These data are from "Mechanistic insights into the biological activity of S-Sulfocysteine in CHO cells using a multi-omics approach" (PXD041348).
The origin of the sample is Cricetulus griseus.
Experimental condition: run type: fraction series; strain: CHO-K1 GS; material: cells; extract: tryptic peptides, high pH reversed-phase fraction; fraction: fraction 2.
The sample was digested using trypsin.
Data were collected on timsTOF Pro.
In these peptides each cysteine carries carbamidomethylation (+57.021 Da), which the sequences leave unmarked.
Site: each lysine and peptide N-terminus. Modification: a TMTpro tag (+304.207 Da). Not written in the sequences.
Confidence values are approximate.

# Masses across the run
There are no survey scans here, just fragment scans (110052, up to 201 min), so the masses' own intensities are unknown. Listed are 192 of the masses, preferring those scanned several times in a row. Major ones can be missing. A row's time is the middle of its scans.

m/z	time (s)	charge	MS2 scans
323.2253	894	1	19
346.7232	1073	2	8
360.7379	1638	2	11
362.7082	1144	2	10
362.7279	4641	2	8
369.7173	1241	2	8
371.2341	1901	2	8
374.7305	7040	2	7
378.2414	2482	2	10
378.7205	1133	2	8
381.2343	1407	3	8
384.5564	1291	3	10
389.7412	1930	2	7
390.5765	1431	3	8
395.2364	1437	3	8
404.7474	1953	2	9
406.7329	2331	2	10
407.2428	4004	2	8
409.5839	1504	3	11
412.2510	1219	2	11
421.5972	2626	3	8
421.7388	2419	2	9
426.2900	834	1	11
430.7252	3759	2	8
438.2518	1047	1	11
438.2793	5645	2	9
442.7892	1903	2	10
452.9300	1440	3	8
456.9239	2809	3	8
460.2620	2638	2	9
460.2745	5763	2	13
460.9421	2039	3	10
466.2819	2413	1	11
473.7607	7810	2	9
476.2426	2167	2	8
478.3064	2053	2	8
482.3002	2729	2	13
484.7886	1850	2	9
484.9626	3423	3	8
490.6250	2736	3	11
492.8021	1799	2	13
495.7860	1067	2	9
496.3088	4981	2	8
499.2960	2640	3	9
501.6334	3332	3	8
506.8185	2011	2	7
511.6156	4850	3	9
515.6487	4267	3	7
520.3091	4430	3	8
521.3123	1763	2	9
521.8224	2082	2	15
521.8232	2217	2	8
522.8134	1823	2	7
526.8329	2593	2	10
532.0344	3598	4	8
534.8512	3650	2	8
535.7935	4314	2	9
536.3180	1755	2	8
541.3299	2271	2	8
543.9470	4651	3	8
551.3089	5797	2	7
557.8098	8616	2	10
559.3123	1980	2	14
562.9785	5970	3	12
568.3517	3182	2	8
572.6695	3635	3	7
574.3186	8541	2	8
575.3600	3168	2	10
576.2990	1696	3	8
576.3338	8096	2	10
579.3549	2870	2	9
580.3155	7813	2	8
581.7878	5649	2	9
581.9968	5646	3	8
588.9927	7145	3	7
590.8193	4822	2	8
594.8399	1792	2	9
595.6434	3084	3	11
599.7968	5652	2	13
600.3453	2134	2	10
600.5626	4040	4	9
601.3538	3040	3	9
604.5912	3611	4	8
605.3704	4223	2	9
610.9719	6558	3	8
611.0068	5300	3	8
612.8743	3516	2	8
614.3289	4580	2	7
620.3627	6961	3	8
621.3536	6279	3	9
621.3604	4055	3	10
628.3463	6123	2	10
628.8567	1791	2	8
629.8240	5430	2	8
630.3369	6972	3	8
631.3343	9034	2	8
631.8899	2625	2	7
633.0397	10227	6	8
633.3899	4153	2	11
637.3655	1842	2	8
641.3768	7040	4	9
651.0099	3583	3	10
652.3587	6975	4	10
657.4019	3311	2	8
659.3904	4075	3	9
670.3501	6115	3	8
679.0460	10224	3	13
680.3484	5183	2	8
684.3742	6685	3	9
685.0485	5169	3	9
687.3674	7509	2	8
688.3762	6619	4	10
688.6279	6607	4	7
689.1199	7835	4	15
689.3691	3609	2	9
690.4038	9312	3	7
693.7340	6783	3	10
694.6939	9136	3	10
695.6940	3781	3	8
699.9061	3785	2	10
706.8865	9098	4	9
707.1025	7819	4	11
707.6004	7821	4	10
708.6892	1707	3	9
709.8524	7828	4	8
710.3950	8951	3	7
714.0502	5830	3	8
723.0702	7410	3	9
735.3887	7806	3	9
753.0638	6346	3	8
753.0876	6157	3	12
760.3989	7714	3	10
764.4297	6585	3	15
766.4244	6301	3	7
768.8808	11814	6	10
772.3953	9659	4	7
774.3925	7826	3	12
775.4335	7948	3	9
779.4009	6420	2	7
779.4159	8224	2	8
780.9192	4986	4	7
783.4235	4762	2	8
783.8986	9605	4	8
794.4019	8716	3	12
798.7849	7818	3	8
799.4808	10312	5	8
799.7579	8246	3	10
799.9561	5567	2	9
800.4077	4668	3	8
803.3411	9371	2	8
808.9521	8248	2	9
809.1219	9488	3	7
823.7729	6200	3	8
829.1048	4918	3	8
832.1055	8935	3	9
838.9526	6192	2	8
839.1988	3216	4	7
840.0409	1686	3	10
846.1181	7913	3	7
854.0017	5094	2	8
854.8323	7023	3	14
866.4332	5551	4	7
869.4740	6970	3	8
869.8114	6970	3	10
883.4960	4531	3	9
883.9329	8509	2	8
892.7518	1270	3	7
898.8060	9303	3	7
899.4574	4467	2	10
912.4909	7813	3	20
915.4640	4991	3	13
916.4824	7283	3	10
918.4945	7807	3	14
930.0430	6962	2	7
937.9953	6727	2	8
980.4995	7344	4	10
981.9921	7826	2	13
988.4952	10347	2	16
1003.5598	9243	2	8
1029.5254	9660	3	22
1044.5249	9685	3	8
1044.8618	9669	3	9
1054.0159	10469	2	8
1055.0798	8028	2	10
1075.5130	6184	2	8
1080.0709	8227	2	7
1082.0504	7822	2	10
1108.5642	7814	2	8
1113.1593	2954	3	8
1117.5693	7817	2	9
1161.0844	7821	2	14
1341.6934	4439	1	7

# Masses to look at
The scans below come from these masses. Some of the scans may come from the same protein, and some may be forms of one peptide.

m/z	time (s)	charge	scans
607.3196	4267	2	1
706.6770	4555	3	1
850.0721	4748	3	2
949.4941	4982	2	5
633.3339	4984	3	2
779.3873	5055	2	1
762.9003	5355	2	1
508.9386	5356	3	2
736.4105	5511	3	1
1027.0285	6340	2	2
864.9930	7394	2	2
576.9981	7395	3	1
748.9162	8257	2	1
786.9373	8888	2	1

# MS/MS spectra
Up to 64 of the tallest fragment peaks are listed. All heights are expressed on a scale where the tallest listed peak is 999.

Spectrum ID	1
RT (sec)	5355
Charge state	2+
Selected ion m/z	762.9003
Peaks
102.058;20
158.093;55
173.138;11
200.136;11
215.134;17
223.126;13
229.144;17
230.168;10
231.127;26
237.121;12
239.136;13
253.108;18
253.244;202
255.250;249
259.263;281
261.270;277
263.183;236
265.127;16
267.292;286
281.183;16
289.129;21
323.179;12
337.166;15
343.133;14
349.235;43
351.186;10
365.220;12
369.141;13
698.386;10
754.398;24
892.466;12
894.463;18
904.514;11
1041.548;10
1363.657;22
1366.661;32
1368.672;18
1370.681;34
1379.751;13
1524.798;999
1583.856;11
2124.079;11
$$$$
Fragment ions:
mz,ion
894.463,b5+
158.093,y1-NH3+
754.398,prec-NH3++
1524.798,prec+
Leading candidate: SELEMVSGNVR
Estimated probability: 60%
Close rivals: none found
From: Target of Myb protein 1 isoform X1 (Tom1, A0A9J7FQP2), if the peptide is right

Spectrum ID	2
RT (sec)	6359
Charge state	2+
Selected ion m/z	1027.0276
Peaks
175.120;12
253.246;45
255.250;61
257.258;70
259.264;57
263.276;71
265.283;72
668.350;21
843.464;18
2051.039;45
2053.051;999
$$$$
Fragment ions:
mz,ion
175.120,y1+ +R
843.464,y9+
668.350,b3+ +YEA
2053.051,prec+
Leading candidate: YEAPQTTDGLAGALDAR
Estimated probability: 60%
Close rivals: none found
From: Target of Myb protein 1 isoform X1 (Tom1, A0A9J7FQP2), if the peptide is right

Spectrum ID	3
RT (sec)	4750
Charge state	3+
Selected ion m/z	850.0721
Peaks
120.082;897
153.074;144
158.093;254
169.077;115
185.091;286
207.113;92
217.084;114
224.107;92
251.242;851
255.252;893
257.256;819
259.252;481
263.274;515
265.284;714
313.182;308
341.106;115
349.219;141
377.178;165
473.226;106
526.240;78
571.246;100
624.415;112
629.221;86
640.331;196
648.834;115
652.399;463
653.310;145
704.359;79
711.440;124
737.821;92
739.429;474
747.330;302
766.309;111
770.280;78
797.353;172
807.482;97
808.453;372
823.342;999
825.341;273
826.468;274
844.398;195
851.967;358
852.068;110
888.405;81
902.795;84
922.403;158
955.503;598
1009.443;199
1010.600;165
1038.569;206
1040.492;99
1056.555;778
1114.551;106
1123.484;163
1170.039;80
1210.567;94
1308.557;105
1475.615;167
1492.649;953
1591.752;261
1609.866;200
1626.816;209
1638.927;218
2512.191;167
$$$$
Fragment ions:
mz,ion
766.309,y6+
823.342,y7+ +G
922.403,y8+ +V
1009.443,y9+ +S
1123.484,y10+ +N
1308.557,y12+ +GQ
1492.649,y14+ +PS
797.353,y15++ +T
652.399,b3+ +TVF
739.429,b4+ +S
826.468,b5+ +S
955.503,b6+ +E
1056.555,b7+ +T
1626.816,b13+
158.093,y1-NH3+
1475.615,y14-NH3+
737.821,y14-H2O++
808.453,b5-H2O+
624.415,a3+
711.440,a4+
844.398,prec-NH3+++
185.091,internal PS
217.084,internal SE
571.246,internal PSGQNS
120.082,immonium F
Leading candidate: TVFSSETPSGQNSVGCDTSQR
Estimated probability: 99%
Close rivals: none found
From: Target of Myb protein 1 isoform X1 (Tom1, A0A9J7FQP2)

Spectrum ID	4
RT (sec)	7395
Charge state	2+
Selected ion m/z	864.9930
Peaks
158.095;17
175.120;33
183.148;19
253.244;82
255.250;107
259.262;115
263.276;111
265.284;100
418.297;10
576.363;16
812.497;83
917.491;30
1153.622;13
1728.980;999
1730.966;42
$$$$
Fragment ions:
mz,ion
175.120,y1+ +R
812.497,y7+
1153.622,y10+ +PED
418.297,b1+ +L
576.363,b3+ +SA
917.491,b6+ +PED
158.095,y1-NH3+
1728.980,prec+
Leading candidate: LSAPEDPLVQSLR
Estimated probability: 90%
Close rivals: none found
From: Terpene cyclase/mutase family member (Lss, G3H8Y0)

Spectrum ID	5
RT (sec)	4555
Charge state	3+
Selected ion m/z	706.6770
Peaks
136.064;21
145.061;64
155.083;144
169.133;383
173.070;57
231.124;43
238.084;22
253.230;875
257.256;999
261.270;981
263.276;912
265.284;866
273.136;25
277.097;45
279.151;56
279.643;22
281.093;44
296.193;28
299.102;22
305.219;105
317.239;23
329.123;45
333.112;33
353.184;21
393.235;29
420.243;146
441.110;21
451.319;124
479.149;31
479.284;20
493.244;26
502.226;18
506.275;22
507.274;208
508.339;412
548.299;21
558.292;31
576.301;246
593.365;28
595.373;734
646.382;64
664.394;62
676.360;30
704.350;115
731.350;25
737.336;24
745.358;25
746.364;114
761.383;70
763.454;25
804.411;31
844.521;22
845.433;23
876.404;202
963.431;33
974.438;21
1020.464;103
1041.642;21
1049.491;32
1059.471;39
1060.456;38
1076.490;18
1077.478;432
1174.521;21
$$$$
Fragment ions: none made
Leading candidate: no confident match

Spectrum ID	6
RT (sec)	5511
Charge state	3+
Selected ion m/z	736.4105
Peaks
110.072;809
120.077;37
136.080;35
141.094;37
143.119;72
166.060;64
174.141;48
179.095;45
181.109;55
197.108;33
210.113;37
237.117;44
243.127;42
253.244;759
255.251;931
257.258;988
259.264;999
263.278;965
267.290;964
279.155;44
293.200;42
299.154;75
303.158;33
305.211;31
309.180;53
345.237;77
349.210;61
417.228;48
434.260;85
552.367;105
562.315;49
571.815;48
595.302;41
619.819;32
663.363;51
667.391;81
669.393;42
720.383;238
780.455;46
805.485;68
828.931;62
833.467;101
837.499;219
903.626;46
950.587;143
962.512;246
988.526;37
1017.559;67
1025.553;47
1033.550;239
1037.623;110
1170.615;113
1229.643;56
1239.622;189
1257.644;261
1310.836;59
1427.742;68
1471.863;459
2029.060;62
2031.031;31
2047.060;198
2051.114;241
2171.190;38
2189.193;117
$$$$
Fragment ions:
mz,ion
552.367,y2+ +TK
667.391,y3+ +D
837.499,y5+ +GL
950.587,y6+ +L
1037.623,y7+ +S
434.260,b1+ +E
562.315,b2+ +Q
663.363,b3+ +T
720.383,b4+ +G
833.467,b5+ +L
962.512,b6+ +E
1033.550,b7+ +A
1170.615,b8+ +H
1257.644,b9+ +S
1427.742,b11+ +LG
1239.622,b9-H2O+
1229.643,a9+
110.072,immonium H
Leading candidate: EQTGLEAHSLGLDTK
Estimated probability: 99%
Close rivals: none found
From: Terpene cyclase/mutase family member (Lss, G3H8Y0)

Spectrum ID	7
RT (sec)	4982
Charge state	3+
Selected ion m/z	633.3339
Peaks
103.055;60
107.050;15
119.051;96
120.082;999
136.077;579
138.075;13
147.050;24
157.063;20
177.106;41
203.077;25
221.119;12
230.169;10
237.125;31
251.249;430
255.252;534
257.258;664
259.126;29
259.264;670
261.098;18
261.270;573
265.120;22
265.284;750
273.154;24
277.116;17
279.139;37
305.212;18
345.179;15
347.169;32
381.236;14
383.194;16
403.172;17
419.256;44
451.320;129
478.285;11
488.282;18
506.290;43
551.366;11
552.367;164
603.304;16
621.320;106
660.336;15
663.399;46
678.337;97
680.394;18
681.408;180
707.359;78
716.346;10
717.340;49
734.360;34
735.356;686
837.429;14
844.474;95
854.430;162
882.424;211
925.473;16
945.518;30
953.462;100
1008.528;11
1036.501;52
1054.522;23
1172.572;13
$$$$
Fragment ions:
mz,ion
451.320,y1+ +K
552.367,y2+ +T
681.408,y3+ +E
844.474,y4+ +Y
945.518,y5+ +T
419.256,b1+ +N
506.290,b2+ +S
621.320,b3+ +D
678.337,b4+ +G
735.356,b5+ +G
882.424,b6+ +F
953.462,b7+ +A
1054.522,b8+ +T
663.399,y3-H2O+
488.282,b2-H2O+
603.304,b3-H2O+
660.336,b4-H2O+
717.340,b5-H2O+
1036.501,b8-H2O+
707.359,a5+
854.430,a6+
925.473,a7+
237.125,internal TY-CO
265.120,internal TY
120.082,immonium F
136.077,immonium Y
305.212,cleaved tag
Leading candidate: NSDGGFATYETK
Estimated probability: 99%
Close rivals: none found
From: Terpene cyclase/mutase family member (Lss, G3H8Y0)

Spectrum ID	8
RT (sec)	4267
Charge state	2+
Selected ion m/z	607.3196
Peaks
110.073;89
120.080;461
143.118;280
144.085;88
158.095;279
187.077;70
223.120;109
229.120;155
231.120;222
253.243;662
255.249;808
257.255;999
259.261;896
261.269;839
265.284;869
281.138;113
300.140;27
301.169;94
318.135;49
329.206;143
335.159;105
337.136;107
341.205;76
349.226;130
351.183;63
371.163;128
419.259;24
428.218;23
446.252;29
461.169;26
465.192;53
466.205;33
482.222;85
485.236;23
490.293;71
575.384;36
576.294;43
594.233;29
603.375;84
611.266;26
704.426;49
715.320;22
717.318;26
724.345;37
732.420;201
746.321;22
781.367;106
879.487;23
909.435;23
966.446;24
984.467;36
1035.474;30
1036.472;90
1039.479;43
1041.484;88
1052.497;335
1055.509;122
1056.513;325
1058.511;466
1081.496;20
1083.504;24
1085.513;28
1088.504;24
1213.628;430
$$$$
Fragment ions:
mz,ion
482.222,y3+ +FCR
611.266,y4+ +E
724.345,y5+ +L
781.367,y6+ +G
490.293,b2+ +QG
603.375,b3+ +L
732.420,b4+ +E
879.487,b5+ +F
158.095,y1-NH3+
465.192,y3-NH3+
594.233,y4-NH3+
575.384,a3+
704.426,a4+
1213.628,prec+
120.080,immonium F
Leading candidate: QGLEFCR
Estimated probability: 90%
Close rivals: none found
From: Terpene cyclase/mutase family member (Lss, G3H8Y0)

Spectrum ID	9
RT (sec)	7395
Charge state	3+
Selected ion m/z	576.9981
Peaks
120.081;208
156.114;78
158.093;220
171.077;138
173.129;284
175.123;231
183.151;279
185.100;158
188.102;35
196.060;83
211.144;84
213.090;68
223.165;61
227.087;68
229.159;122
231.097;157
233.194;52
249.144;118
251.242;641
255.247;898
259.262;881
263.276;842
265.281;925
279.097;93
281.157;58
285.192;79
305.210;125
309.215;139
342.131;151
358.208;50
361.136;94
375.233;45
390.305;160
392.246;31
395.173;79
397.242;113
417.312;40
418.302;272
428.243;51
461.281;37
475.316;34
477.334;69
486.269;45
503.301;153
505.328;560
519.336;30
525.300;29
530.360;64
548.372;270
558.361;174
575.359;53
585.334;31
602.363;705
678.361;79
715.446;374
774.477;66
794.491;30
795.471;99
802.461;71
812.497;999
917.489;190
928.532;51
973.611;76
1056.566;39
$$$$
Same neutral mass as scan 4, in a different charge state and at about the same time. Recurring here: that scan's b1+, b6+ and y7+.
Fragment ions:
mz,ion
375.233,y3+ +SLR
503.301,y4+ +Q
602.363,y5+ +V
715.446,y6+ +L
812.497,y7+ +P
1056.566,y9+ +ED
418.302,b1+ +L
505.328,b2+ +S
802.461,b5+ +APE
917.489,b6+ +D
158.093,y1-NH3+
358.208,y3-NH3+
486.269,y4-NH3+
585.334,y5-NH3+
794.491,y7-H2O+
795.471,y7-NH3+
558.361,b3-H2O+
390.305,a1+
477.334,a2+
548.372,a3+
342.131,internal PED
525.300,internal PLVQS
Leading candidate: LSAPEDPLVQSLR
Estimated probability: 99%
Close rivals: none found
From: Terpene cyclase/mutase family member (Lss, G3H8Y0)

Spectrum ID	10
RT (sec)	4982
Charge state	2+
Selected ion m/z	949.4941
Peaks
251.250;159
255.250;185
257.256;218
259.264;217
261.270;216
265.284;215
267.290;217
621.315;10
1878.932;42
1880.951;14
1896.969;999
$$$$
Fragment ions:
mz,ion
621.315,b3+ +NSD
Leading candidate: NSDGGFATYETK
Estimated probability: 60%
Close rivals: none found
From: Terpene cyclase/mutase family member (Lss, G3H8Y0), if the peptide is right

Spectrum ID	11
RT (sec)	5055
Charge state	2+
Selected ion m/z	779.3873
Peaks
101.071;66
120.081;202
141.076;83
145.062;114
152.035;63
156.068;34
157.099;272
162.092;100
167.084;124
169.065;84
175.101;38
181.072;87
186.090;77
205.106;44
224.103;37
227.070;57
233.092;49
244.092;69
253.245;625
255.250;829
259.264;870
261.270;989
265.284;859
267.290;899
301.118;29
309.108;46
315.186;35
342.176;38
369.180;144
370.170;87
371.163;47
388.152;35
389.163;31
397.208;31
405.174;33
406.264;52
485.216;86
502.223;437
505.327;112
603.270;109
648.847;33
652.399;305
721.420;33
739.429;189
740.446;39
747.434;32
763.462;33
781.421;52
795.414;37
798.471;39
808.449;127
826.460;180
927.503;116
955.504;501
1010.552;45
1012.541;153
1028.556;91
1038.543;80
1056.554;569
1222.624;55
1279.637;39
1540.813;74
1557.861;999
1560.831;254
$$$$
Relative to scan 3, this peptide measures about 990.43 Da lighter. Shared peaks include that scan's b3+, b4+, b5+, b6+ and b7+. Moved by the same mass: scan 3's y14+ to 502.223 (y5+ here).
Fragment ions:
mz,ion
405.174,y4+
502.223,y5+ +P
603.270,y6+ +T
406.264,b1+ +T
505.327,b2+ +V
652.399,b3+ +F
739.429,b4+ +S
826.460,b5+ +S
955.504,b6+ +E
1056.554,b7+ +T
244.092,y2-NH3+
301.118,y3-NH3+
388.152,y4-NH3+
721.420,b4-H2O+
808.449,b5-H2O+
1038.543,b7-H2O+
1222.624,b9-H2O+
1279.637,b10-H2O+
798.471,a5+
927.503,a6+
1028.556,a7+
370.170,internal PSGQ
101.071,immonium Q
120.081,immonium F
Leading candidate: TVFSSETPSGQN
Estimated probability: 99%
Close rivals: none found
From: Target of Myb protein 1 isoform X1 (Tom1, A0A9J7FQP2)

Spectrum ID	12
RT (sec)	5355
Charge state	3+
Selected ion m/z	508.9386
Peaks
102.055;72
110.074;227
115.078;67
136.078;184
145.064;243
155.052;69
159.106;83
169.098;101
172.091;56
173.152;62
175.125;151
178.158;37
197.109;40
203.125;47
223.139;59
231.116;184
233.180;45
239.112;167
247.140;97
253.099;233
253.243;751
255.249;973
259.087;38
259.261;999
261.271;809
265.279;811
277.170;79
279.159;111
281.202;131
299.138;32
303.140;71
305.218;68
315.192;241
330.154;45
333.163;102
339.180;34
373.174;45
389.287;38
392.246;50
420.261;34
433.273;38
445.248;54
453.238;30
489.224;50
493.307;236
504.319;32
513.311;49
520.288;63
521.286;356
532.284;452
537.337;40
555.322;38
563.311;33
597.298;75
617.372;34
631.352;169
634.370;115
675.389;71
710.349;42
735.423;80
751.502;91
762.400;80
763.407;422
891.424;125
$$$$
Fragment ions:
mz,ion
445.248,y4+
532.284,y5+ +S
631.352,y6+ +V
762.400,y7+ +M
891.424,y8+ +E
392.246,b1+ +S
521.286,b2+ +E
634.370,b3+ +L
763.407,b4+ +E
102.055,immonium E
Leading candidate: SELEMVSGNVR
Estimated probability: 99%
Close rivals: none found
From: Target of Myb protein 1 isoform X1 (Tom1, A0A9J7FQP2)

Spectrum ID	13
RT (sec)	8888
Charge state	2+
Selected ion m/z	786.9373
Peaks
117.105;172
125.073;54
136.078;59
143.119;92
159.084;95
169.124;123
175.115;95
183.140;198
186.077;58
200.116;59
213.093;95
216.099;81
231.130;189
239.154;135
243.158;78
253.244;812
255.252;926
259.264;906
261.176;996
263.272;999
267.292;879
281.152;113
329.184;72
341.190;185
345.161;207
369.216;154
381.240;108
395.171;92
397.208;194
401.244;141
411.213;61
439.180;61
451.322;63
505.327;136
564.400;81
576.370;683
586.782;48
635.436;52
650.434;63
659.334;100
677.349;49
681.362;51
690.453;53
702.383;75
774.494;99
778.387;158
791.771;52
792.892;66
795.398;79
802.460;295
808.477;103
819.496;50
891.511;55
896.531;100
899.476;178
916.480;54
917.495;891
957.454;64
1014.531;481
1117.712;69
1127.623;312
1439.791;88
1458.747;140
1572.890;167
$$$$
Relative to scan 9, this peptide measures about 156.11 Da lighter. Recurring here: that scan's b2+, b5+ and b6+.
Fragment ions:
mz,ion
505.327,b2+ +LS
576.370,b3+ +A
802.460,b5+ +PE
917.495,b6+ +D
1014.531,b7+ +P
1127.623,b8+ +L
329.184,y3-H2O+
899.476,b6-H2O+
439.180,internal PEDP
Leading candidate: LSAPEDPLVQSL
Estimated probability: 90%
Close rivals: none found
From: Terpene cyclase/mutase family member (Lss, G3H8Y0)

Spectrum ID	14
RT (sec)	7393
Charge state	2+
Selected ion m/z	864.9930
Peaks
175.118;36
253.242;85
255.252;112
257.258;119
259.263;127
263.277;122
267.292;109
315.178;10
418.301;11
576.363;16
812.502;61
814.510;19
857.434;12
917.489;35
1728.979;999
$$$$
The same precursor as scan 4 and at about the same time. Shared peaks include scan 4's b1+, b3+, b6+, y1+ and y7+.
Fragment ions:
mz,ion
175.118,y1+ +R
812.502,y7+
418.301,b1+ +L
576.363,b3+ +SA
917.489,b6+ +PED
1728.979,prec+
Leading candidate: LSAPEDPLVQSLR
Estimated probability: 90%
Close rivals: none found
From: Terpene cyclase/mutase family member (Lss, G3H8Y0)

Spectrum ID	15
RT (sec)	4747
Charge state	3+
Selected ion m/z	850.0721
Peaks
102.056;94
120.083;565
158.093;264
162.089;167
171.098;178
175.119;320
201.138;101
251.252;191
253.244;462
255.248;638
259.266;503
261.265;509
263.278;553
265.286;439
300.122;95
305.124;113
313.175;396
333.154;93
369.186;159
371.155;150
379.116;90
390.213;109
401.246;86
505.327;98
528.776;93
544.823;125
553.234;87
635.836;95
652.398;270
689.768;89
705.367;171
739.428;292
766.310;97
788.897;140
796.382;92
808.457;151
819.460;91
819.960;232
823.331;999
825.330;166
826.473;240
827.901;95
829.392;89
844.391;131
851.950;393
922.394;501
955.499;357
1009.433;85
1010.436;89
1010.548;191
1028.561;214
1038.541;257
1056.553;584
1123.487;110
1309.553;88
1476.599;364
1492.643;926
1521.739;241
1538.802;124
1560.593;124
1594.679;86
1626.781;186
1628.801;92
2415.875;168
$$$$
The same precursor as scan 3 and at about the same time. Shared peaks include scan 3's b7+, b13+, y6+, y7+, y8+, y9+, y10+ and y14+.
Fragment ions:
mz,ion
175.119,y1+ +R
390.213,y3+ +SQ
766.310,y6+ +CDT
823.331,y7+ +G
922.394,y8+ +V
1009.433,y9+ +S
1123.487,y10+ +N
1492.643,y14+
505.327,b2+ +TV
652.398,b3+ +F
739.428,b4+ +S
826.473,b5+ +S
955.499,b6+ +E
1056.553,b7+ +T
1626.781,b13+
158.093,y1-NH3+
553.234,y10-H2O++
808.457,b5-H2O+
1038.541,b7-H2O+
1521.739,b12-H2O+
1028.561,a7+
844.391,prec-NH3+++
102.056,immonium E
120.083,immonium F
1010.436,y9+ M+1
Leading candidate: TVFSSETPSGQNSVGCDTSQR
Estimated probability: 99%
Close rivals: none found
From: Target of Myb protein 1 isoform X1 (Tom1, A0A9J7FQP2)

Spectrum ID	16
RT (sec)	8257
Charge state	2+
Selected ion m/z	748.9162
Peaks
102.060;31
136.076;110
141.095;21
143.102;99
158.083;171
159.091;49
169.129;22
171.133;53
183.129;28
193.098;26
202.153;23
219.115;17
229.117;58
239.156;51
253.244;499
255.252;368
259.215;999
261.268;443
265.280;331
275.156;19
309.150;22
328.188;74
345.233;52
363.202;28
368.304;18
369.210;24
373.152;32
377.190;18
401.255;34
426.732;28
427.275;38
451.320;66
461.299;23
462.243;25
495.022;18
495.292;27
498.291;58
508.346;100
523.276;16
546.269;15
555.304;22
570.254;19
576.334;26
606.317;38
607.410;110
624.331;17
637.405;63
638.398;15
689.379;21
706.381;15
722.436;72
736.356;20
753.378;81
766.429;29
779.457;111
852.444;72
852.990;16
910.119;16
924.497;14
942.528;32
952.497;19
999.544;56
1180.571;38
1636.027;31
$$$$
Fragment ions: none made
Leading candidate: none found

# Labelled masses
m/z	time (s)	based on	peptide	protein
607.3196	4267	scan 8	QGLEFCR	Lss
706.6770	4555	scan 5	unlabelled	-
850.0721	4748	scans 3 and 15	TVFSSETPSGQNSVGCDTSQR	Tom1
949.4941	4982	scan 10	NSDGGFATYETK (uncertain)	Lss, if the peptide is right
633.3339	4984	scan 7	NSDGGFATYETK	Lss
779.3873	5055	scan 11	TVFSSETPSGQN	Tom1
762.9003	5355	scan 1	SELEMVSGNVR (uncertain)	Tom1, if the peptide is right
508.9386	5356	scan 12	SELEMVSGNVR	Tom1
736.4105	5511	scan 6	EQTGLEAHSLGLDTK	Lss
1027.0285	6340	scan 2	YEAPQTTDGLAGALDAR (uncertain)	Tom1, if the peptide is right
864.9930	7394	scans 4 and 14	LSAPEDPLVQSLR	Lss
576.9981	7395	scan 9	LSAPEDPLVQSLR	Lss
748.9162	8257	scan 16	unlabelled	-
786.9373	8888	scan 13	LSAPEDPLVQSL	Lss

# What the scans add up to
- Scans 3, 11, 12 and 15: 3 peptides of Target of Myb protein 1 isoform X1 (Tom1, A0A9J7FQP2). These scans cover residues 193-213 and 247-257 of its 517 residues. Scans 1 and 2 may belong here too.
- Scans 4, 6, 7, 8, 9, 13 and 14: 5 peptides of Terpene cyclase/mutase family member (Lss, G3H8Y0). These scans cover residues 49-63, 250-262, 497-508 and 564-570 of its 734 residues. Scan 10 may belong here too.